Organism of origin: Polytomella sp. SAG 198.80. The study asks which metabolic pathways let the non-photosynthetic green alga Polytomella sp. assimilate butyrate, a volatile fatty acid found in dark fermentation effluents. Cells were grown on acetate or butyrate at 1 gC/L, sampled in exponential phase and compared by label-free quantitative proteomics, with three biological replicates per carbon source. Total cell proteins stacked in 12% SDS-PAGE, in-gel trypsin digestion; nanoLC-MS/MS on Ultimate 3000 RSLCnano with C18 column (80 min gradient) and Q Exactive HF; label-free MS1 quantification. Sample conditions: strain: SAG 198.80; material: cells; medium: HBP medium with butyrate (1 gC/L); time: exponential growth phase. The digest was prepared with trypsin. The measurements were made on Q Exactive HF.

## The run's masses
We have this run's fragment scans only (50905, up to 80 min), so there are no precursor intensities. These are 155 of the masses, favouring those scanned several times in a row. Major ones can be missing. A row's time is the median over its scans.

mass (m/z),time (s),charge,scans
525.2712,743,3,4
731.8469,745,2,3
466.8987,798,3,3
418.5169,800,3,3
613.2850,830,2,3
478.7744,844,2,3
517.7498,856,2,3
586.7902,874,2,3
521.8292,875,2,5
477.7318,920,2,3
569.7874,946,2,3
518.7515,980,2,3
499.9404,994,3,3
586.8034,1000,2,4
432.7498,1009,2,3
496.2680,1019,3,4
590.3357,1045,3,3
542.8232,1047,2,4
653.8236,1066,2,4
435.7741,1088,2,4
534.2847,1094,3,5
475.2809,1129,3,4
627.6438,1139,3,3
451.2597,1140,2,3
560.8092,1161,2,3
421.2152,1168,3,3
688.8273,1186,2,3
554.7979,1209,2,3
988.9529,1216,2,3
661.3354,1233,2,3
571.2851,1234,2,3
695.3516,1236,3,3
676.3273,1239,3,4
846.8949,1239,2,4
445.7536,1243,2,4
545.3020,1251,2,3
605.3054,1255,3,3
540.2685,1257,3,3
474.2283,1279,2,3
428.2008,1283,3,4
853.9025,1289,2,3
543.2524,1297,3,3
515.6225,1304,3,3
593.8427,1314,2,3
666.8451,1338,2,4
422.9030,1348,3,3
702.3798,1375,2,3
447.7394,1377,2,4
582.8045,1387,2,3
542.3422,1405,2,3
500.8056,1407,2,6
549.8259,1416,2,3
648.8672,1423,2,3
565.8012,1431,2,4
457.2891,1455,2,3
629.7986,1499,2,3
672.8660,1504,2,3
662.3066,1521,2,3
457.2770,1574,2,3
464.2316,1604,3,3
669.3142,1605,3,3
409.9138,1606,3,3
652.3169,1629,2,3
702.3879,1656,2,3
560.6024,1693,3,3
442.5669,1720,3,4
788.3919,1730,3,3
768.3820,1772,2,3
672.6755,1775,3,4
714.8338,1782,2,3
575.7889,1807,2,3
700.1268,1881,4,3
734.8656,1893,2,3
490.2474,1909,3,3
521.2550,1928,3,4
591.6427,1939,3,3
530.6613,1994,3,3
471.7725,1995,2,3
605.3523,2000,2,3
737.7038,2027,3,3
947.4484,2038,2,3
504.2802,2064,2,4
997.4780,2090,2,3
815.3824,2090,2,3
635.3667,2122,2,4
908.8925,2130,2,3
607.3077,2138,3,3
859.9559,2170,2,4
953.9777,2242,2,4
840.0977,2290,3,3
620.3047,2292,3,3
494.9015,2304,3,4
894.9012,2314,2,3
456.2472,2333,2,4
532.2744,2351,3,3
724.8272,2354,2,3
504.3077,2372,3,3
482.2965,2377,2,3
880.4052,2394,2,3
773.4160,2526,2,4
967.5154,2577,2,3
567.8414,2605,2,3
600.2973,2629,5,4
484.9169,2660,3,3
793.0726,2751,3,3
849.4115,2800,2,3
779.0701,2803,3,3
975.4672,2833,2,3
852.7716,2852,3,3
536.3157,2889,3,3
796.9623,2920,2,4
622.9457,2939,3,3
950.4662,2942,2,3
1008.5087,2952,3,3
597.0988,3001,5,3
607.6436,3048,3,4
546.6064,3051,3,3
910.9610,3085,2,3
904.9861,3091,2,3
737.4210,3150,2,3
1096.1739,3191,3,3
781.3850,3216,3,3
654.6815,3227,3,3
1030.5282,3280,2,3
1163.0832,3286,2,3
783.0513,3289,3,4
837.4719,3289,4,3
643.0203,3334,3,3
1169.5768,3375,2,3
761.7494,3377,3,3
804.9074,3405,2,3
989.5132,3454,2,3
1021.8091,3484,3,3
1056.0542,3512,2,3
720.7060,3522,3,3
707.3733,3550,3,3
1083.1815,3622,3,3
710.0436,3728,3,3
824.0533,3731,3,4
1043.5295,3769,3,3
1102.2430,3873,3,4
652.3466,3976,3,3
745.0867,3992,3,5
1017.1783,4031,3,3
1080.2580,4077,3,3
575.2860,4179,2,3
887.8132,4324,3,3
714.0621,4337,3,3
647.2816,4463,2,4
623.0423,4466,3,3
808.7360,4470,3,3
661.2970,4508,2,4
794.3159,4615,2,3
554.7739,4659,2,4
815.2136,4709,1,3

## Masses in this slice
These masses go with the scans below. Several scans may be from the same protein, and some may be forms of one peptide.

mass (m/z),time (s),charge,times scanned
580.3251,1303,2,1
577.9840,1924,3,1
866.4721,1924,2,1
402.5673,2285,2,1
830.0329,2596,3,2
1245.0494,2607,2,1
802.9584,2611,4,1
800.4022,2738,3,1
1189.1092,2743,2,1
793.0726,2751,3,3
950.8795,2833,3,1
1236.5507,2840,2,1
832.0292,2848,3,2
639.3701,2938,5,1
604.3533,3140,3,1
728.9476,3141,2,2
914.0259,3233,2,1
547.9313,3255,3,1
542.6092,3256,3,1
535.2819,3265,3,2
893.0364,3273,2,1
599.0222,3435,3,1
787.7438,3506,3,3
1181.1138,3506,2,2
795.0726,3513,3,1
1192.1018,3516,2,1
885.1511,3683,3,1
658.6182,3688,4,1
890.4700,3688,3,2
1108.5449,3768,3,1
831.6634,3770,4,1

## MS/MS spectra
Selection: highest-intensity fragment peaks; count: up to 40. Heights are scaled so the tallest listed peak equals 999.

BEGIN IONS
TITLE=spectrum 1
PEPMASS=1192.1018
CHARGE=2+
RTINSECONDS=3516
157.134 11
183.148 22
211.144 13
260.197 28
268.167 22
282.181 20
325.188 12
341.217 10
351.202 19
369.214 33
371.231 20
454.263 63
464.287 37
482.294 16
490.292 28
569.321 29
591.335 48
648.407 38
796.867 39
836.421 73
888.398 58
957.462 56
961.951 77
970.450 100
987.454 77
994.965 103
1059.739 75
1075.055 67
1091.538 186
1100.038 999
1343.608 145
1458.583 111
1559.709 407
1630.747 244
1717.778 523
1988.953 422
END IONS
Ions assigned: y2 = 260.197, y4 = 490.292, y5 = 591.335, y7 = 836.421, y8 = 987.454, y14 = 1559.709, y15 = 1630.747, y16 = 1717.778, y19 = 1988.953, y19^2 = 994.965, y21^2 = 1100.038, b3 = 282.181, y3-18 = 371.231, y18-18^2 = 957.462, y21-17^2 = 1091.538, b7-18 = 648.407, a2 = 157.134, int(LP-28) = 183.148, int(LP) = 211.144, int(PLG) = 268.167, int(PLGT) = 369.214, int(PLGTL) = 482.294
Peptide call: ALPLGTLSASETAALENMTTELK and a sodium ion in place of a proton (+21.982 Da), position not fixed by the fragments 90%
Source protein: Malate dehydrogenase (PPAR00522_LOCUS4260, A0A6U0UL10, Polytomella parva)

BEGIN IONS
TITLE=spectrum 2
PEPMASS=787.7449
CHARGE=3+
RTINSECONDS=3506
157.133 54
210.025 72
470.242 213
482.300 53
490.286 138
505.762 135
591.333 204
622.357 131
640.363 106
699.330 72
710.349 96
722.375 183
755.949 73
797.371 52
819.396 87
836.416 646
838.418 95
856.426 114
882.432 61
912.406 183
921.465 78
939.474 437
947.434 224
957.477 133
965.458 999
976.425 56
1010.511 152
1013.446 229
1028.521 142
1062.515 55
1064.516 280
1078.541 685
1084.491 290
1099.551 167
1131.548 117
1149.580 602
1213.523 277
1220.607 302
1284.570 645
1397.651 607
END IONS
Relative to scan 1, the neutral mass is about 21.98 Da lighter. Shared peaks include that scan's y4, y5 and y7. Moved by the same mass: scan 1's y8 to 965.458.
Ions assigned: y4 = 490.286, y5 = 591.333, y6 = 722.375, y7 = 836.416, y8 = 965.458, y9 = 1078.541, y10 = 1149.580, y11 = 1220.607, y7-17 = 819.396, a2 = 157.133
Peptide call: ALPLGTLSASETAALENMTTELK 85%
Source protein: Malate dehydrogenase (PPAR00522_LOCUS4260, A0A6U0UL10, Polytomella parva)

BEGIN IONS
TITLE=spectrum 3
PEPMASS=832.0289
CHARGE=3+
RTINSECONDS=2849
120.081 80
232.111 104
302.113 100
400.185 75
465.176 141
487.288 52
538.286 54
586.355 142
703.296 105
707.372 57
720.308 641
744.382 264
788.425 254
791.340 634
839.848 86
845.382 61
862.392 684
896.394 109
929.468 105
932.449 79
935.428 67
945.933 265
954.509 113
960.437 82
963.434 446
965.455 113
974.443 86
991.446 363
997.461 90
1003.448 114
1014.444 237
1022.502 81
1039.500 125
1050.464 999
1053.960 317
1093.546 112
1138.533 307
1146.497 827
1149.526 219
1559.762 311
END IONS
Ions assigned: y7 = 720.308, y8 = 791.340, y9 = 862.392, y10 = 963.434, y11 = 1050.464, y12 = 1149.526, y16^2 = 839.848, y17^2 = 896.394, y18^2 = 945.933, y19^2 = 1003.448, y20^2 = 1053.960, y23^2 = 1146.497, b8 = 703.296, a3 = 232.111, imm F = 120.081
Peptide call: AMGGATDVIEC(cam)AFVSTAAGC(cam)AEGAR with a sodium ion in place of a proton (+21.982 Da) (unlocalised) 90%
Source protein: Malate dehydrogenase (PPAR00522_LOCUS4260, A0A6U0UL10, Polytomella parva)

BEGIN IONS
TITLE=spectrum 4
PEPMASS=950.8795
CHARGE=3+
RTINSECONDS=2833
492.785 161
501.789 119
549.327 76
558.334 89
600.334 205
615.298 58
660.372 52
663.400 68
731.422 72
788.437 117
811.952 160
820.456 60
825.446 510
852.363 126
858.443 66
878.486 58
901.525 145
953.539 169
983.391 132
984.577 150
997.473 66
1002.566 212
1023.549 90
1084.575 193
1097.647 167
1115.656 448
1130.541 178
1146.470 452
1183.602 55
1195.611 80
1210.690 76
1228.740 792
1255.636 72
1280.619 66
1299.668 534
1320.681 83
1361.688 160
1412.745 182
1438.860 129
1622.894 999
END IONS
Ions assigned: y6 = 600.334, y8 = 825.446, y9 = 953.539, y10 = 1084.575, y12 = 1299.668, y13 = 1412.745, y15 = 1622.894, y15^2 = 811.952, b8 = 731.422, b9 = 788.437, b10 = 901.525, b11 = 1002.566, b11^2 = 501.789, b12 = 1115.656, b12^2 = 558.334, b13 = 1228.740, b14^2 = 663.400, b15 = 1438.860, y11-17 = 1195.611, b11-18^2 = 492.785, b12-18 = 1097.647, b12-18^2 = 549.327
Peptide call: IPVVGGHAGITILPLISQMKPQPAEVGK 99%
Source protein: Malate dehydrogenase (PPAR00522_LOCUS4260, A0A6U0UL10, Polytomella parva)

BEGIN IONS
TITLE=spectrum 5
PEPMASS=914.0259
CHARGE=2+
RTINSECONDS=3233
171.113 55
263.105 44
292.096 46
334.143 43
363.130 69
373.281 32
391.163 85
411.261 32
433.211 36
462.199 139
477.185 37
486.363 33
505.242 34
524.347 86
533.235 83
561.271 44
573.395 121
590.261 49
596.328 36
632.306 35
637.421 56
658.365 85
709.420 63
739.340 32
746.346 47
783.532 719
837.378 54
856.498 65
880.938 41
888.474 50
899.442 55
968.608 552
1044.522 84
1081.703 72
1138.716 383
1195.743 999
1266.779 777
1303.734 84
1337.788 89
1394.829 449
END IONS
Ions assigned: y3 = 373.281, y4 = 486.363, y5 = 573.395, y7 = 783.532, y9 = 968.608, y10 = 1081.703, y11 = 1138.716, y12 = 1195.743, y13 = 1266.779, y14 = 1337.788, y15 = 1394.829, b2 = 171.113, b4 = 433.211, b6 = 561.271, b7 = 632.306, b9 = 746.346, b12 = 1044.522, int(VM(diox)) = 263.105, int(M(diox)GA) = 292.096, int(AVM(diox)) = 334.143, int(M(diox)GAA) = 363.130, int(AVM(diox)G) = 391.163, int(PLSL) = 411.261, int(PLSLL) = 524.347
Peptide call: VAVM(diox)GAAGGIGQPLSLLLK 90%
Source protein: Malate dehydrogenase (PPAR00522_LOCUS4260, A0A6U0UL10, Polytomella parva)

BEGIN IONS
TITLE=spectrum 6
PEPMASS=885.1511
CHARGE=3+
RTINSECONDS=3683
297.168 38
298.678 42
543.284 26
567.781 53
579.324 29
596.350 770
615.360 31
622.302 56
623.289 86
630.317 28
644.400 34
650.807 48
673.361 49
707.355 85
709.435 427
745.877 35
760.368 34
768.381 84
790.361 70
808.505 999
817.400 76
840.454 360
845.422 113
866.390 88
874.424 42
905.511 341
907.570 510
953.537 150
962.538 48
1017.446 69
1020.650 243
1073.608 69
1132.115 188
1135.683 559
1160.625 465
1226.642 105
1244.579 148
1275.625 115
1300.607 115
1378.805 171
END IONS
Ions assigned: y6 = 596.350, y6^2 = 298.678, y7 = 709.435, y8 = 808.505, y9 = 907.570, y10 = 1020.650, y11 = 1135.683, y14 = 1378.805, y22^2 = 1132.115, y23^2 = 1160.625, b8 = 866.390, b12 = 1275.625, y6-17 = 579.324
Peptide call: GYLGPDQLPQALSGVDLVVIPAGVPR, carrying a sodium ion in place of a proton (+21.982 Da) at an undetermined site 40%
Source protein: Malate dehydrogenase (PPAR00522_LOCUS4260, A0A6U0UL10, Polytomella parva), if the peptide is right

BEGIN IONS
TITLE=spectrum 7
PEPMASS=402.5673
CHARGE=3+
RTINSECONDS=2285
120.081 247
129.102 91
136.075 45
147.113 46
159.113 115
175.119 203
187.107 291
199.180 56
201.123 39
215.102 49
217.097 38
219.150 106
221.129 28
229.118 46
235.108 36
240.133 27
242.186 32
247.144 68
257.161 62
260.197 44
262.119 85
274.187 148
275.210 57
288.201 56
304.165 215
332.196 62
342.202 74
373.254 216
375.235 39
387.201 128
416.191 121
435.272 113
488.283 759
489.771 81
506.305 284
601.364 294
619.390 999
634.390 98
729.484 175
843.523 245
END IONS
Ions assigned: y1 = 175.119, y2 = 274.187, y3 = 373.254, y4 = 488.283, y5 = 601.364, b2 = 247.144, b3 = 304.165, y2-17 = 257.161, a2 = 219.150, imm F = 120.081
Peptide call: VFGVTTLDVVR 99%
Source protein: Malate dehydrogenase (PPAR00522_LOCUS4260, A0A6U0UL10, Polytomella parva)

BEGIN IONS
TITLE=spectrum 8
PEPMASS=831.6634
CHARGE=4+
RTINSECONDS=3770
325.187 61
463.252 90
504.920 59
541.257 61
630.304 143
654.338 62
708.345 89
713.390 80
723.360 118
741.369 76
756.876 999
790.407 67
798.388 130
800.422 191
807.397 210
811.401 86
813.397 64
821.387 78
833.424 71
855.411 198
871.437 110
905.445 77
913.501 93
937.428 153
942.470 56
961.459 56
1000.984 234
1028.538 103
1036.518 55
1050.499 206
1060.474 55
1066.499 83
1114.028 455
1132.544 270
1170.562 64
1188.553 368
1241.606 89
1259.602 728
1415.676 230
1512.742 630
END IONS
Ions assigned: y5 = 463.252, y7 = 713.390, y8 = 800.422, y9 = 913.501, y10 = 1028.538, y11 = 1188.553, y12 = 1259.602, y12^2 = 630.304, y14 = 1415.676, y14^2 = 708.345, y15 = 1512.742, y15^2 = 756.876, y15^3 = 504.920, y16^2 = 807.397, y11-18 = 1170.562, y12-18 = 1241.606, y16-18^2 = 798.388, b8-17 = 855.411, int(PNI) = 325.187, int(PNISE) = 541.257, int(PNISEL) = 654.338
Peptide call: AFPNISELSLYDVFNTPGVAC(cam)DLSHISTGAK 90%
Source protein: Malate dehydrogenase (PPAR00522_LOCUS4260, A0A6U0UL10, Polytomella parva)

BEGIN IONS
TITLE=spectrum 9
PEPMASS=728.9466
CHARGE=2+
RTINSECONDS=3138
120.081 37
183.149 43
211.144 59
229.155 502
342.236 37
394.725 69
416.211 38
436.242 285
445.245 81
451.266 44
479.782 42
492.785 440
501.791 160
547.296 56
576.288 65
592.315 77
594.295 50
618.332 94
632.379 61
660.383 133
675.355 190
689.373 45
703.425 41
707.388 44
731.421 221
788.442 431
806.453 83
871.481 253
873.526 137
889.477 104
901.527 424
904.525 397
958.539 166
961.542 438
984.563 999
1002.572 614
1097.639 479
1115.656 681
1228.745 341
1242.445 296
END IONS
Compared with scan 4, the neutral mass is about 1393.74 Da lighter. Recurring here: scan 4's b8, b9, b10, b11, b11^2, b12 and b13. Shifted by that mass: that scan's y15 to 229.155 (y2 here).
Ions assigned: y2 = 229.155, y3 = 342.236, b2 = 211.144, b7 = 660.383, b8 = 731.421, b9 = 788.442, b9^2 = 394.725, b10 = 901.527, b10^2 = 451.266, b11 = 1002.572, b11^2 = 501.791, b12 = 1115.656, b13 = 1228.745, b11-18 = 984.563, b11-18^2 = 492.785, b12-18 = 1097.639, a2 = 183.149, a8 = 703.425, a10 = 873.526, int(PVVGGH) = 547.296
Peptide call: IPVVGGHAGITILPL 99%
Source protein: Malate dehydrogenase (PPAR00522_LOCUS4260, A0A6U0UL10, Polytomella parva)

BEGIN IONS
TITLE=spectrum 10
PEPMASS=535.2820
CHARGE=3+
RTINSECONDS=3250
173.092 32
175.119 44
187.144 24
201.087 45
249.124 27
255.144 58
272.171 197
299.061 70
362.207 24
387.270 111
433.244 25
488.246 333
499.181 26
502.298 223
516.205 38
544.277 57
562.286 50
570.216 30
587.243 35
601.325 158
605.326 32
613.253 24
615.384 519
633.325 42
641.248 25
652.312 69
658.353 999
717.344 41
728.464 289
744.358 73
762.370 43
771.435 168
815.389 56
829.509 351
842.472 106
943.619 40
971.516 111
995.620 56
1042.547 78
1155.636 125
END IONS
Ions assigned: y1 = 175.119, y2 = 272.171, y4 = 488.246, y5 = 601.325, y6 = 658.353, y7 = 771.435, y8 = 842.472, y9 = 971.516, y10 = 1042.547, y11 = 1155.636, b2 = 201.087, b5 = 562.286, b6 = 633.325, b7 = 762.370, y2-17 = 255.144, b5-18 = 544.277, b7-18 = 744.358, b8-18 = 815.389, a2 = 173.092, a6 = 605.326, int(TF) = 249.124, int(TFL) = 362.207, int(TFLA) = 433.244
Peptide call: AETFLAEALGLSEPR 99%
Source protein: Malate dehydrogenase (PPAR00522_LOCUS4260, A0A6U0UL10, Polytomella parva)
Likely also present: SDQNAAALTILDVIR (3+, m/z 533.96): y3 = 387.270, y4 = 502.298, b5 = 516.205, b6 = 587.243, y5 = 615.384, y6 = 728.464, y7 = 829.509

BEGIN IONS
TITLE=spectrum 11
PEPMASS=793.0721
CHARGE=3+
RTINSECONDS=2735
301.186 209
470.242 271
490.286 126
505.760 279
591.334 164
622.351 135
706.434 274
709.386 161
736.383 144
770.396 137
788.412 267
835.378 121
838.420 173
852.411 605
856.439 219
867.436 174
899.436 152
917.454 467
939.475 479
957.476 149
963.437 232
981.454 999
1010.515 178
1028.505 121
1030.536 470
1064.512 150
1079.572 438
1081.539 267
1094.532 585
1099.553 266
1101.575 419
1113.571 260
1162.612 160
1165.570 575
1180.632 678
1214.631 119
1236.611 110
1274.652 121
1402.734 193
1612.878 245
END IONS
Relative to scan 2, the neutral mass is about 15.98 Da heavier. Recurring here: scan 2's y4 and y5. Shifted by that mass: scan 2's y7 to 852.411, y8 to 981.454, y9 to 1094.532, y10 to 1165.570, y11 to 1236.611.
Ions assigned: y4 = 490.286, y5 = 591.334, y7 = 852.411, y8 = 981.454, y9 = 1094.532, y10 = 1165.570, y11 = 1236.611, y7-64 = 788.412, y7-17 = 835.378, y8-64 = 917.454, y8-18 = 963.437, y9-64 = 1030.536, y10-64 = 1101.575
Peptide call: ALPLGTLSASETAALENM(ox)TTELK 90%
Source protein: Malate dehydrogenase (PPAR00522_LOCUS4260, A0A6U0UL10, Polytomella parva)

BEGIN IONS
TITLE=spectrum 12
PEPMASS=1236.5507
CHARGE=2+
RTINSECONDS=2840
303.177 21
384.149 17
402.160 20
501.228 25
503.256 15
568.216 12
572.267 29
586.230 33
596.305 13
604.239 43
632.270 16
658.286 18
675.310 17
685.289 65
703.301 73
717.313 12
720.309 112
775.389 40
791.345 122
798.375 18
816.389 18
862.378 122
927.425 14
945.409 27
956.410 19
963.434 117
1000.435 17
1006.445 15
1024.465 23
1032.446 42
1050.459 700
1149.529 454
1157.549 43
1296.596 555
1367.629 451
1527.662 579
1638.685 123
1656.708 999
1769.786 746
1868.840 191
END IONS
Compared with scan 3, the neutral mass is about 21.98 Da lighter. Recurring here: that scan's b8, y7, y8, y9, y10, y11 and y12.
Ions assigned: y3 = 303.177, y5 = 503.256, y7 = 720.309, y8 = 791.345, y9 = 862.378, y10 = 963.434, y11 = 1050.459, y12 = 1149.529, y13 = 1296.596, y14 = 1367.629, y15 = 1527.662, y16 = 1656.708, y17 = 1769.786, y18 = 1868.840, b7 = 604.239, b8 = 703.301, b9 = 816.389, y10-18 = 945.409, y11-18 = 1032.446, y14-18^2 = 675.310, y16-18 = 1638.685, b7-18 = 586.230, b8-18 = 685.289, b9-18 = 798.375, b10-18 = 927.425
Peptide call: AMGGATDVIEC(cam)AFVSTAAGC(cam)AEGAR 99%
Source protein: Malate dehydrogenase (PPAR00522_LOCUS4260, A0A6U0UL10, Polytomella parva)

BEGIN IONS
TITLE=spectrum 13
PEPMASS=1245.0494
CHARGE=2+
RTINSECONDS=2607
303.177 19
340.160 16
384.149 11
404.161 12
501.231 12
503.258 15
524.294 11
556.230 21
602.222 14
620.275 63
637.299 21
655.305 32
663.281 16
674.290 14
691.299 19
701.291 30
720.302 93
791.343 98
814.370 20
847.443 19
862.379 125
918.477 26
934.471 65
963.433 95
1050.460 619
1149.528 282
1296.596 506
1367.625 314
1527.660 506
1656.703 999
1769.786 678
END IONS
Ions assigned: y3 = 303.177, y5 = 503.258, y6 = 663.281, y7 = 720.302, y8 = 791.343, y9 = 862.379, y10 = 963.433, y11 = 1050.460, y12 = 1149.528, y13 = 1296.596, y14 = 1367.625, y15 = 1527.660, y16 = 1656.703, y17 = 1769.786, b5 = 404.161, b5-64 = 340.160, b7-64 = 556.230, b7-18 = 602.222, b8-64 = 655.305, b8-18 = 701.291, b9-18 = 814.370
Peptide call: AM(ox)GGATDVIEC(cam)AFVSTAAGC(cam)AEGAR at M+1 99%
Source protein: Malate dehydrogenase (PPAR00522_LOCUS4260, A0A6U0UL10, Polytomella parva)

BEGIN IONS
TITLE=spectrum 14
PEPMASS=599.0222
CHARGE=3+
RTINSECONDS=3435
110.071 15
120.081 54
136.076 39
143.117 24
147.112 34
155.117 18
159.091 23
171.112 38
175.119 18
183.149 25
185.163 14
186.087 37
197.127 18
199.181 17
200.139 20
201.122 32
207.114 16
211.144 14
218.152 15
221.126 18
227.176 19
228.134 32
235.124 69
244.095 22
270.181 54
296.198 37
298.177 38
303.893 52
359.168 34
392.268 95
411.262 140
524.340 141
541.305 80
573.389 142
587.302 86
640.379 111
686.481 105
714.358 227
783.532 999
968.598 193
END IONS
Against scan 5, the neutral mass is about 31.99 Da lighter. Shared peaks include scan 5's b2, y5, y7 and y9. Moved by the same mass: scan 5's b9 to 714.358.
Ions assigned: y1 = 147.112, y5 = 573.389, y6 = 686.481, y7 = 783.532, y7^2 = 392.268, y9 = 968.598, b2 = 171.112, b3 = 270.181, b9 = 714.358, a2 = 143.117, int(PL-28) = 183.149, int(GQ) = 186.087, int(LL-28) = 199.181, int(LS) = 201.122, int(PL) = 211.144, int(LL) = 227.176, int(GGI) = 228.134, int(PLS) = 298.177, int(PLSL) = 411.262, int(PLSLL) = 524.340
Peptide call: VAVMGAAGGIGQPLSLLLK 90%
Source protein: Malate dehydrogenase (PPAR00522_LOCUS4260, A0A6U0UL10, Polytomella parva)

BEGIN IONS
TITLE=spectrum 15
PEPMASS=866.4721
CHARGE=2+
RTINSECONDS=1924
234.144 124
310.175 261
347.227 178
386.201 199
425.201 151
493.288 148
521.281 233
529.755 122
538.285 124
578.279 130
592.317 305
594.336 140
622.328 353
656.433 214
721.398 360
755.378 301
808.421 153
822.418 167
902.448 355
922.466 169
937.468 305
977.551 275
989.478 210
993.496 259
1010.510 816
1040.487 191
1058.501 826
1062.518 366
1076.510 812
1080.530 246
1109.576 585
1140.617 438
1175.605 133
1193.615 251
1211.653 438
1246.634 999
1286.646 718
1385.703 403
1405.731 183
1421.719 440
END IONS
Ions assigned: y2 = 234.144, y3 = 347.227, y6 = 656.433, y9 = 977.551, y10 = 1140.617, y11 = 1211.653, y13 = 1405.731, b6 = 521.281, b7 = 592.317, b8 = 755.378, b9 = 902.448, b10 = 989.478, b11 = 1076.510, b13 = 1286.646, b14 = 1385.703, b11-18 = 1058.501, b11-18^2 = 529.755, b12-18^2 = 578.279, a6 = 493.288
Peptide call: LAAAGHAYFSSPLVLSK 99%
Source protein: Malate dehydrogenase (PPAR00522_LOCUS4260, A0A6U0UL10, Polytomella parva)

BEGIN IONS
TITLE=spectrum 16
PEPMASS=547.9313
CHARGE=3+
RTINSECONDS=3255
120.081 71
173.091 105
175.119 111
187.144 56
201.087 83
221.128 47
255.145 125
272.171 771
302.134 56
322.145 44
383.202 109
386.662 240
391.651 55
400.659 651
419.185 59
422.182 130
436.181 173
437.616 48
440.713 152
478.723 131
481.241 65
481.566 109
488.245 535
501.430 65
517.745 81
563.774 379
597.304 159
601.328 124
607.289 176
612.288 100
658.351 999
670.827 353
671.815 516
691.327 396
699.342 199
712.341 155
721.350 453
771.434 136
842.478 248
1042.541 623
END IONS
Relative to scan 10, this peptide measures about 37.95 Da heavier. Shared peaks include that scan's b2, y1, y2, y4, y5, y6, y7 and y8.
Ions assigned: y1 = 175.119, y2 = 272.171, y4 = 488.245, y5 = 601.328, y6 = 658.351, y7 = 771.434, y8 = 842.478, y12^2 = 670.827, y13^2 = 721.350, b2 = 201.087, b3 = 302.134, y2-17 = 255.145, y3-18 = 383.202, y13-18^2 = 712.341, a2 = 173.091, imm F = 120.081
Peptide call: AETFLAEALGLSEPR with a calcium ion in place of two protons (+37.947 Da); the site is not settled 90%
Source protein: Malate dehydrogenase (PPAR00522_LOCUS4260, A0A6U0UL10, Polytomella parva)

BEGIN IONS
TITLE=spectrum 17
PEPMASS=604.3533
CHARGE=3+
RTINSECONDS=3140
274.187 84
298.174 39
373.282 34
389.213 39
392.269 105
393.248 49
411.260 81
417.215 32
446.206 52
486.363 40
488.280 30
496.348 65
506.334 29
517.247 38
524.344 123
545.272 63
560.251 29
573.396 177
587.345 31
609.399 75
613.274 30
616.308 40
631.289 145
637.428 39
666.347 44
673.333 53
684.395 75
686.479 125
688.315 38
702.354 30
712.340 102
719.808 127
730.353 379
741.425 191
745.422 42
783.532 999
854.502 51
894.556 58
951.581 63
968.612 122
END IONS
Against scan 14, this peptide measures about 15.99 Da heavier. The peaks in common include scan 14's y5, y6, y7, y7^2 and y9. Shifted by that mass: scan 14's b9 to 730.353.
Ions assigned: y3 = 373.282, y4 = 486.363, y5 = 573.396, y6 = 686.479, y7 = 783.532, y7^2 = 392.269, y9 = 968.612, b4 = 417.215, b6 = 545.272, b7 = 616.308, b8 = 673.333, b9 = 730.353, y8-17 = 894.556, y9-17 = 951.581, b9-18 = 712.340, a9 = 702.354, int(PLS) = 298.174, int(PLSL) = 411.260, int(PLSLL) = 524.344, int(PLSLLL) = 637.428
Peptide call: VAVM(ox)GAAGGIGQPLSLLLK 99%
Source protein: Malate dehydrogenase (PPAR00522_LOCUS4260, A0A6U0UL10, Polytomella parva)

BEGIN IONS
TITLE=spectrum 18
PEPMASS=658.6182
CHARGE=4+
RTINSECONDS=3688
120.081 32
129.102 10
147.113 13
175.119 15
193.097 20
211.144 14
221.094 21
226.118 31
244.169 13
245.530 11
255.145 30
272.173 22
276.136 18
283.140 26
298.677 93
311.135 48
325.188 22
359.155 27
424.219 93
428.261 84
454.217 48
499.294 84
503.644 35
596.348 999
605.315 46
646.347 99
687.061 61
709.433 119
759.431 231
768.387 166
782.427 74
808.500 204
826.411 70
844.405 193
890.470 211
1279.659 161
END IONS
Ions assigned: y1 = 175.119, y2 = 272.173, y4 = 428.261, y5 = 499.294, y6 = 596.348, y6^2 = 298.677, y7 = 709.433, y8 = 808.500, b2 = 221.094, b8 = 844.405, y2-17 = 255.145, b8-18 = 826.411, a2 = 193.097, int(LP) = 211.144, int(PQ) = 226.118, int(PAGV) = 325.188, int(SGVD) = 359.155
Peptide call: GYLGPDQLPQALSGVDLVVIPAGVPR 90%
Source protein: Malate dehydrogenase (PPAR00522_LOCUS4260, A0A6U0UL10, Polytomella parva)

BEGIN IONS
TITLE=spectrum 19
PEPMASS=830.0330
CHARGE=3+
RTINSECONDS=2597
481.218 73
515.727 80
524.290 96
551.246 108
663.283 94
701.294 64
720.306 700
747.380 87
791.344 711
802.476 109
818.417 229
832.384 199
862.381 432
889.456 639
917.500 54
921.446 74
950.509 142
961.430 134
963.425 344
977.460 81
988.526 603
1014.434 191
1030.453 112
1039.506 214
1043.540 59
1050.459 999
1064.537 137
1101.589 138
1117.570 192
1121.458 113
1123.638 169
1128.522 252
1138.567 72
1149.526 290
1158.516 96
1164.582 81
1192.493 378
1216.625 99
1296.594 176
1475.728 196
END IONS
Relative to scan 12, the neutral mass is about 15.99 Da heavier. Shared peaks include scan 12's y7, y8, y9, y10, y11, y12 and y13. Shifted by that mass: scan 12's b9 to 832.384.
Ions assigned: y6 = 663.283, y7 = 720.306, y8 = 791.344, y9 = 862.381, y10 = 963.425, y11 = 1050.459, y12 = 1149.526, y13 = 1296.594, b9 = 832.384, b10 = 961.430, b11 = 1121.458, b12 = 1192.493, b8-18 = 701.294
Peptide call: AM(ox)GGATDVIEC(cam)AFVSTAAGC(cam)AEGAR 90%
Source protein: Malate dehydrogenase (PPAR00522_LOCUS4260, A0A6U0UL10, Polytomella parva)

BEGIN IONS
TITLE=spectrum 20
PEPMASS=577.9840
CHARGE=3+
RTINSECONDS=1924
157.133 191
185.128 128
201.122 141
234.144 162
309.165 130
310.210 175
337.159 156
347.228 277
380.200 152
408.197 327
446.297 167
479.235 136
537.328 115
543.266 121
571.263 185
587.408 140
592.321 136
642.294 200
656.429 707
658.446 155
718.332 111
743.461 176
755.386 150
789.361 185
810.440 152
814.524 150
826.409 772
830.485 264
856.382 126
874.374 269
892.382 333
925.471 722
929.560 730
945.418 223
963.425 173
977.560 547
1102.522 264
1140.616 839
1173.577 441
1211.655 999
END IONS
Same neutral mass as scan 15, at another charge and at about the same time. Shared peaks include that scan's b7, b8, y2, y3, y6, y9, y10 and y11.
Ions assigned: y2 = 234.144, y3 = 347.228, y4 = 446.297, y6 = 656.429, y7 = 743.461, y8 = 830.485, y9 = 977.560, y10 = 1140.616, y11 = 1211.655, b2 = 185.128, b7 = 592.321, b8 = 755.386, b12 = 1173.577, a2 = 157.133, int(LS) = 201.122, int(PLV) = 310.210, int(AAGH) = 337.159
Peptide call: LAAAGHAYFSSPLVLSK 99%
Source protein: Malate dehydrogenase (PPAR00522_LOCUS4260, A0A6U0UL10, Polytomella parva)

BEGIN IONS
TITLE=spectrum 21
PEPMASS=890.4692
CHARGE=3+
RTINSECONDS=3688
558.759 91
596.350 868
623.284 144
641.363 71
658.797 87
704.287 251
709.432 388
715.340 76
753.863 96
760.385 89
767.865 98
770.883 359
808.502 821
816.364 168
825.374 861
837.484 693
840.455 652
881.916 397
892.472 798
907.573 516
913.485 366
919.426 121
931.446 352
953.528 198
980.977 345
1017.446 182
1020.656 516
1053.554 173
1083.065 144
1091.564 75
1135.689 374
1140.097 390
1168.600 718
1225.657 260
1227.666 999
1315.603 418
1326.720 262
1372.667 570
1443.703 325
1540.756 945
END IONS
Ions assigned: y6 = 596.350, y7 = 709.432, y8 = 808.502, y9 = 907.573, y10 = 1020.656, y11 = 1135.689, y21^2 = 1091.564, y22^2 = 1140.097, y23^2 = 1168.600, y17-17^2 = 837.484, y21-17^2 = 1083.065
Peptide call: GYLGPDQLPQALSGVDLVVIPAGVPR, carrying a calcium ion in place of two protons (+37.947 Da) at an undetermined site 40%
Source protein: Malate dehydrogenase (PPAR00522_LOCUS4260, A0A6U0UL10, Polytomella parva), if the peptide is right

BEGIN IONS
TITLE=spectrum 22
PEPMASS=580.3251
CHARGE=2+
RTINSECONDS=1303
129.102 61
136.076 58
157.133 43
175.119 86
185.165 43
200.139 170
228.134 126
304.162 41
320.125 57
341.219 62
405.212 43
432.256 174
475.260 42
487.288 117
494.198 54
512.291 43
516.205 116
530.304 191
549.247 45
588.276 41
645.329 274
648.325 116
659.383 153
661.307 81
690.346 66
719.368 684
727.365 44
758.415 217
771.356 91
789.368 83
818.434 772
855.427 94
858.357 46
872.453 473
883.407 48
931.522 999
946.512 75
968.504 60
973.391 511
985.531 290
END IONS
Ions assigned: none made
Peptide call: unknown

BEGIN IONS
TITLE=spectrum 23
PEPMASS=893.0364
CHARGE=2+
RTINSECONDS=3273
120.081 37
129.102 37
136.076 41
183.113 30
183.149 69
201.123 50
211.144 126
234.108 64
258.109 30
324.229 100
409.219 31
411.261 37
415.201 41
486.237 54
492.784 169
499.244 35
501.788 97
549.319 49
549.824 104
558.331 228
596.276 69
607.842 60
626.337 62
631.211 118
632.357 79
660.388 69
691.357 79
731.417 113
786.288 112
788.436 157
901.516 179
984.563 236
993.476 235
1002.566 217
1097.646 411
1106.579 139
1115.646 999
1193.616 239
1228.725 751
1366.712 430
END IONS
Relative to scan 9, this peptide measures about 328.18 Da heavier. Shared peaks include scan 9's b7, b8, b9, b10, b11, b11^2, b12 and b13.
Ions assigned: y2 = 234.108, b2 = 211.144, b7 = 660.388, b8 = 731.417, b9 = 788.436, b10 = 901.516, b11 = 1002.566, b11^2 = 501.788, b12 = 1115.646, b12^2 = 558.331, b13 = 1228.725, b11-18 = 984.563, b11-18^2 = 492.784, b12-18 = 1097.646, b12-18^2 = 549.319, a2 = 183.149, int(IS-18) = 183.113, int(IS) = 201.123, int(ILP) = 324.229, int(PLIS) = 411.261
Peptide call: IPVVGGHAGITILPLISQ 99%
Source protein: Malate dehydrogenase (PPAR00522_LOCUS4260, A0A6U0UL10, Polytomella parva)

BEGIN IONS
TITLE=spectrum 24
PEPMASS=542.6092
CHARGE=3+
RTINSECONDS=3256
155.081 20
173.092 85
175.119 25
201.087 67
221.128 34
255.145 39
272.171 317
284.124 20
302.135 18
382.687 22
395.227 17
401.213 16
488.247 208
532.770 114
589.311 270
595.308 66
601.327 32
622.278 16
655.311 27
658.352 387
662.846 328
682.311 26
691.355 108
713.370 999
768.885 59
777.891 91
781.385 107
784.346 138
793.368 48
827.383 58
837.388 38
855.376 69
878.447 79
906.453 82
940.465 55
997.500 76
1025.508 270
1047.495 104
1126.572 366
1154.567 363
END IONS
Compared with scan 10, the neutral mass is about 21.98 Da heavier. Shared peaks include that scan's b2, y1, y2, y4, y5 and y6. Moved by the same mass: that scan's b7 to 784.346.
Ions assigned: y1 = 175.119, y2 = 272.171, y3 = 401.213, y4 = 488.247, y5 = 601.327, y6 = 658.352, y10^2 = 532.770, y11^2 = 589.311, y12^2 = 662.846, y13^2 = 713.370, y14^2 = 777.891, b2 = 201.087, b3 = 302.135, b7 = 784.346, y2-17 = 255.145, y14-18^2 = 768.885, b3-18 = 284.124, a2 = 173.092
Peptide call: AETFLAEALGLSEPR and a sodium ion in place of a proton (+21.982 Da), position not fixed by the fragments 90%
Source protein: Malate dehydrogenase (PPAR00522_LOCUS4260, A0A6U0UL10, Polytomella parva)

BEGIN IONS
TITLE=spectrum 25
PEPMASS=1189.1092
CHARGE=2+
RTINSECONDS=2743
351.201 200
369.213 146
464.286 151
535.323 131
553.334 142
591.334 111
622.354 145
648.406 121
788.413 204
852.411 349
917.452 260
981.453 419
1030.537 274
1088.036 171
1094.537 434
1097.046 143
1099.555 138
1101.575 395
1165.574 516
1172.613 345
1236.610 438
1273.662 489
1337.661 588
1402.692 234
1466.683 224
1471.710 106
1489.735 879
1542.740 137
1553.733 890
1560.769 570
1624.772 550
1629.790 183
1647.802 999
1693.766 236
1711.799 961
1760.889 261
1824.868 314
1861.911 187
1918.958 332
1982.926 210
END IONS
The same neutral mass as scan 11, at another charge and at about the same time. Recurring here: that scan's y5, y7, y8, y9, y10 and y11.
Ions assigned: y5 = 591.334, y7 = 852.411, y8 = 981.453, y9 = 1094.537, y10 = 1165.574, y11 = 1236.610, y12 = 1337.661, y14 = 1553.733, y15 = 1624.772, y16 = 1711.799, y21^2 = 1097.046, b6 = 553.334, y7-64 = 788.413, y8-64 = 917.452, y9-64 = 1030.537, y10-64 = 1101.575, y11-64 = 1172.613, y12-64 = 1273.662, y14-64 = 1489.735, y15-64 = 1560.769, y16-64 = 1647.802, y17-64 = 1760.889, y19-64 = 1918.958, y21-18^2 = 1088.036, b6-18 = 535.323, b7-18 = 648.406, int(PLGT) = 369.213
Peptide call: ALPLGTLSASETAALENM(ox)TTELK 99%
Source protein: Malate dehydrogenase (PPAR00522_LOCUS4260, A0A6U0UL10, Polytomella parva)

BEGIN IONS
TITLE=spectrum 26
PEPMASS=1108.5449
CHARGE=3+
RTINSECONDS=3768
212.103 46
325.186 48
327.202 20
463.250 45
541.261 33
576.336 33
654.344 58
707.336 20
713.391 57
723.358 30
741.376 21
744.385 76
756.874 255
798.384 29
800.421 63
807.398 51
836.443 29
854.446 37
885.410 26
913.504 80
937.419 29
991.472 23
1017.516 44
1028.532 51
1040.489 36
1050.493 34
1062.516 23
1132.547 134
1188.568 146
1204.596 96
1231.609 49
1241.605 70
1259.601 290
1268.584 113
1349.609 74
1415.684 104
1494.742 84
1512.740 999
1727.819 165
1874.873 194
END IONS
Same neutral mass as scan 8, at another charge and at about the same time. Recurring here: that scan's y9, y10, y11, y12, y14, y15, y15^2 and y16^2.
Ions assigned: y5 = 463.250, y6 = 576.336, y7 = 713.391, y8 = 800.421, y9 = 913.504, y10 = 1028.532, y11 = 1188.568, y12 = 1259.601, y14 = 1415.684, y15 = 1512.740, y15^2 = 756.874, y16^2 = 807.398, y17 = 1727.819, y15-18 = 1494.742, y16-18^2 = 798.384, b8-18 = 854.446, int(PN) = 212.103, int(PNI) = 325.186, int(PNISE) = 541.261, int(PNISEL) = 654.344
Peptide call: AFPNISELSLYDVFNTPGVAC(cam)DLSHISTGAK 90%
Source protein: Malate dehydrogenase (PPAR00522_LOCUS4260, A0A6U0UL10, Polytomella parva)

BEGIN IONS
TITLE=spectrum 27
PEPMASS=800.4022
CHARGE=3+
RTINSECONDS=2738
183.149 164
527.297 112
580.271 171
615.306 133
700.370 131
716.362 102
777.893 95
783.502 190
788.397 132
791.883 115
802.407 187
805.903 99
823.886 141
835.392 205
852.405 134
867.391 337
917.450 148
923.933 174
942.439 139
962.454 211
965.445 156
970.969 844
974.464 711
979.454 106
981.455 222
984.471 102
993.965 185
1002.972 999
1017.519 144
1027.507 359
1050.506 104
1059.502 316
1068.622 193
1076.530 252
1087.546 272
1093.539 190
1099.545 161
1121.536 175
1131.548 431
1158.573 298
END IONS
Ions assigned: y7 = 852.405, y8 = 981.455, y15^2 = 823.886, y16^2 = 867.391, y17^2 = 923.933, y18^2 = 974.464, y19^2 = 1002.972, y20^2 = 1059.502, y7-17 = 835.392, y8-64 = 917.450, y9-18 = 1076.530, y15-64^2 = 791.883, y18-18^2 = 965.445, y19-64^2 = 970.969, y19-18^2 = 993.965, y20-64^2 = 1027.507, y20-18^2 = 1050.506, y21-17^2 = 1099.545
Peptide call: ALPLGTLSASETAALENM(ox)TTELK + a sodium ion in place of a proton (+21.982 Da) (site open) 40%
Source protein: Malate dehydrogenase (PPAR00522_LOCUS4260, A0A6U0UL10, Polytomella parva), if the peptide is right

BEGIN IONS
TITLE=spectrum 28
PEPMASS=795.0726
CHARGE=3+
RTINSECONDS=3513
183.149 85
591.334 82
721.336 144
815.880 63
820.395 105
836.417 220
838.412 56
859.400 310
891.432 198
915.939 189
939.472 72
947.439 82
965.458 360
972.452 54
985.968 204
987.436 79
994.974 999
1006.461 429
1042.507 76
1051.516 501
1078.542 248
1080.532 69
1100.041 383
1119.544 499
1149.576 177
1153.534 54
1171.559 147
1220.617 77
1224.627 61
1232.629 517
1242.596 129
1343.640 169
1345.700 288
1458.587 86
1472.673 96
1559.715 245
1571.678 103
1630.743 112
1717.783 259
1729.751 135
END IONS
Same neutral mass as scan 1, in a different charge state and at about the same time. Recurring here: scan 1's y5, y7, y8, y14, y15, y16, y19^2 and y21^2.
Ions assigned: y5 = 591.334, y7 = 836.417, y8 = 987.436, y10 = 1171.559, y11 = 1242.596, y12 = 1343.640, y13 = 1472.673, y14 = 1559.715, y15 = 1630.743, y15^2 = 815.880, y16 = 1717.783, y16^2 = 859.400, y17^2 = 915.939, y19^2 = 994.974, y20^2 = 1051.516, y21^2 = 1100.041, y19-18^2 = 985.968, y20-18^2 = 1042.507
Peptide call: ALPLGTLSASETAALENMTTELK + a sodium ion in place of a proton (+21.982 Da) (site open) 90%
Source protein: Malate dehydrogenase (PPAR00522_LOCUS4260, A0A6U0UL10, Polytomella parva)

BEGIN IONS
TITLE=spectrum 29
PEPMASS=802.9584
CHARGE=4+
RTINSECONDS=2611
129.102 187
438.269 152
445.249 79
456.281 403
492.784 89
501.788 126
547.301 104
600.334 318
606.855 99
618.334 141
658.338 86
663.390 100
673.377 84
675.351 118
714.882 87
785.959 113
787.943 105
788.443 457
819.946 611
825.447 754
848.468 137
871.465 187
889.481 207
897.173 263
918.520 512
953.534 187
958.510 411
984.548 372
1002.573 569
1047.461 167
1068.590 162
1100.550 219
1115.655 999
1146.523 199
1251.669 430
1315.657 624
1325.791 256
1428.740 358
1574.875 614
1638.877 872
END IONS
Against scan 4, this peptide measures about 358.19 Da heavier. Recurring here: that scan's y6, y8 and y9.
Ions assigned: y6 = 600.334, y8 = 825.447, y9 = 953.534, y12 = 1315.657, y12^2 = 658.338, y13 = 1428.740, y13^2 = 714.882, y15 = 1638.877, y15^2 = 819.946, y20^2 = 1068.590, y27^3 = 918.520, b4 = 456.281, b10 = 1002.573, b10^2 = 501.788, b16^2 = 785.959, y1-18 = 129.102, y12-64 = 1251.669, y15-64^2 = 787.943, b4-18 = 438.269, b10-18 = 984.548, b10-18^2 = 492.784, int(PVVGGH) = 547.301
Peptide call: DVKIPVVGGHAGITILPLISQM(ox)KPQPAEVGK 90%
Source protein: Malate dehydrogenase (PPAR00522_LOCUS4260, A0A6U0UL10, Polytomella parva)

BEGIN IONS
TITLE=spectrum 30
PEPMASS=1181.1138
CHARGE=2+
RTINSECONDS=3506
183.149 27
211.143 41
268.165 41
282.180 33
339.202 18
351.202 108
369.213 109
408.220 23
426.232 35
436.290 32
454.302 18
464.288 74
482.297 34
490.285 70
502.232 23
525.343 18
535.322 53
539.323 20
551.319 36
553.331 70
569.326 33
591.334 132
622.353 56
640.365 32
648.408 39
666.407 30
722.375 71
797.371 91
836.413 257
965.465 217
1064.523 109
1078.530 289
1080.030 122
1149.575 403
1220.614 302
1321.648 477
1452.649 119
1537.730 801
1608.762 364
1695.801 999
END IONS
The same neutral mass as scan 2, at another charge and at about the same time. Recurring here: that scan's y4, y5, y6, y7, y8, y9, y10 and y11.
Ions assigned: y4 = 490.285, y5 = 591.334, y6 = 722.375, y7 = 836.413, y8 = 965.465, y9 = 1078.530, y10 = 1149.575, y11 = 1220.614, y12 = 1321.648, y14 = 1537.730, y15 = 1608.762, y16 = 1695.801, b3 = 282.180, b6 = 553.331, b7 = 666.407, b6-18 = 535.322, b7-18 = 648.408, int(LP-28) = 183.149, int(LP) = 211.143, int(PLG) = 268.165, int(PLGT) = 369.213, int(PLGTL) = 482.297, int(PLGTLS) = 569.326
Peptide call: ALPLGTLSASETAALENMTTELK 99%
Source protein: Malate dehydrogenase (PPAR00522_LOCUS4260, A0A6U0UL10, Polytomella parva)

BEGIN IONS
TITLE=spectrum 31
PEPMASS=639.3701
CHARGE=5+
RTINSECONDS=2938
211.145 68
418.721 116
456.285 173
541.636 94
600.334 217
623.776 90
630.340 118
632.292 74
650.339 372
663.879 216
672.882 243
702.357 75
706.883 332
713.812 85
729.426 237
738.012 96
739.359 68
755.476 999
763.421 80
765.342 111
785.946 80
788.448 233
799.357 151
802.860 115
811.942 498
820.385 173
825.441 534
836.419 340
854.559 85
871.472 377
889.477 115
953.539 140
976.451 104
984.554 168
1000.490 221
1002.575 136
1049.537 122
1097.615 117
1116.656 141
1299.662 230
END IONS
Compared with scan 29, this peptide measures about 15.99 Da lighter. The peaks in common include that scan's b4, b10, y6, y8 and y9. Moved by the same mass, divided by the ion's charge: scan 29's y12 to 1299.662, y12^2 to 650.339, y13^2 to 706.883, y15^2 to 811.942.
Ions assigned: y6 = 600.334, y8 = 825.441, y9 = 953.539, y12 = 1299.662, y12^2 = 650.339, y13^2 = 706.883, y14^2 = 763.421, y15^2 = 811.942, y15^3 = 541.636, b4 = 456.285, b10 = 1002.575, b14^2 = 672.882, b15^2 = 729.426, b10-18 = 984.554, b14-18^2 = 663.879, int(IP) = 211.145
Peptide call: DVKIPVVGGHAGITILPLISQMKPQPAEVGK 90%
Source protein: Malate dehydrogenase (PPAR00522_LOCUS4260, A0A6U0UL10, Polytomella parva)

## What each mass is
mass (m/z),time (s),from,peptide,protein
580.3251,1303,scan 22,unassigned,-
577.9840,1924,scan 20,LAAAGHAYFSSPLVLSK,Malate dehydrogenase (A0A6U0UL10)
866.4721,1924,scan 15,LAAAGHAYFSSPLVLSK,Malate dehydrogenase (A0A6U0UL10)
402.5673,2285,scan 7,VFGVTTLDVVR,Malate dehydrogenase (A0A6U0UL10)
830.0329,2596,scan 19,AM(ox)GGATDVIEC(cam)AFVSTAAGC(cam)AEGAR,Malate dehydrogenase (A0A6U0UL10)
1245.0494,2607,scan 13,AM(ox)GGATDVIEC(cam)AFVSTAAGC(cam)AEGAR at M+1,Malate dehydrogenase (A0A6U0UL10)
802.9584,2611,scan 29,DVKIPVVGGHAGITILPLISQM(ox)KPQPAEVGK,Malate dehydrogenase (A0A6U0UL10)
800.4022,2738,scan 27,ALPLGTLSASETAALENM(ox)TTELK + a sodium ion in place of a proton (+21.982 Da) (site open) (only a guess),"Malate dehydrogenase (A0A6U0UL10), if the peptide is right"
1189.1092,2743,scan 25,ALPLGTLSASETAALENM(ox)TTELK,Malate dehydrogenase (A0A6U0UL10)
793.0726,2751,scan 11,ALPLGTLSASETAALENM(ox)TTELK,Malate dehydrogenase (A0A6U0UL10)
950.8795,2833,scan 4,IPVVGGHAGITILPLISQMKPQPAEVGK,Malate dehydrogenase (A0A6U0UL10)
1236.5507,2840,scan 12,AMGGATDVIEC(cam)AFVSTAAGC(cam)AEGAR,Malate dehydrogenase (A0A6U0UL10)
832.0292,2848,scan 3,AMGGATDVIEC(cam)AFVSTAAGC(cam)AEGAR with a sodium ion in place of a proton (+21.982 Da) (unlocalised),Malate dehydrogenase (A0A6U0UL10)
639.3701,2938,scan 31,DVKIPVVGGHAGITILPLISQMKPQPAEVGK,Malate dehydrogenase (A0A6U0UL10)
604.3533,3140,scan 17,VAVM(ox)GAAGGIGQPLSLLLK,Malate dehydrogenase (A0A6U0UL10)
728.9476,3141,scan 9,IPVVGGHAGITILPL,Malate dehydrogenase (A0A6U0UL10)
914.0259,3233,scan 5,VAVM(diox)GAAGGIGQPLSLLLK,Malate dehydrogenase (A0A6U0UL10)
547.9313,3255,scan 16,"AETFLAEALGLSEPR, carrying a calcium ion in place of two protons (+37.947 Da) at an undetermined site",Malate dehydrogenase (A0A6U0UL10)
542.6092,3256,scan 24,AETFLAEALGLSEPR with a sodium ion in place of a proton (+21.982 Da); the site is not settled,Malate dehydrogenase (A0A6U0UL10)
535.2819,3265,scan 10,AETFLAEALGLSEPR,Malate dehydrogenase (A0A6U0UL10)
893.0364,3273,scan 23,IPVVGGHAGITILPLISQ,Malate dehydrogenase (A0A6U0UL10)
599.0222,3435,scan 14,VAVMGAAGGIGQPLSLLLK,Malate dehydrogenase (A0A6U0UL10)
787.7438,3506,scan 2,ALPLGTLSASETAALENMTTELK,Malate dehydrogenase (A0A6U0UL10)
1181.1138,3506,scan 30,ALPLGTLSASETAALENMTTELK,Malate dehydrogenase (A0A6U0UL10)
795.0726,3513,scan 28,"ALPLGTLSASETAALENMTTELK, carrying a sodium ion in place of a proton (+21.982 Da) at an undetermined site",Malate dehydrogenase (A0A6U0UL10)
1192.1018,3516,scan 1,ALPLGTLSASETAALENMTTELK with a sodium ion in place of a proton (+21.982 Da) (unlocalised),Malate dehydrogenase (A0A6U0UL10)
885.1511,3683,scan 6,GYLGPDQLPQALSGVDLVVIPAGVPR + a sodium ion in place of a proton (+21.982 Da) (site open) (only a guess),"Malate dehydrogenase (A0A6U0UL10), if the peptide is right"
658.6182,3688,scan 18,GYLGPDQLPQALSGVDLVVIPAGVPR,Malate dehydrogenase (A0A6U0UL10)
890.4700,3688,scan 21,GYLGPDQLPQALSGVDLVVIPAGVPR + a calcium ion in place of two protons (+37.947 Da) (site open) (only a guess),"Malate dehydrogenase (A0A6U0UL10), if the peptide is right"
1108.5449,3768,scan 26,AFPNISELSLYDVFNTPGVAC(cam)DLSHISTGAK,Malate dehydrogenase (A0A6U0UL10)
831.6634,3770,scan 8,AFPNISELSLYDVFNTPGVAC(cam)DLSHISTGAK,Malate dehydrogenase (A0A6U0UL10)

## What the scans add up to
- Scans 1, 2, 3, 4, 5, 7, 8, 9, 10, 11, 12, 13, 14, 15, 16, 17, 18, 19, 20, 23, 24, 25, 26, 28, 29, 30 and 31: 12 peptides of Malate dehydrogenase (PPAR00522_LOCUS4260, A0A6U0UL10, Polytomella parva). These scans cover residues 21-70, 73-98, 160-216, 265-306 and 312-334 of its 364 residues. Scans 6, 21 and 27 may belong here too.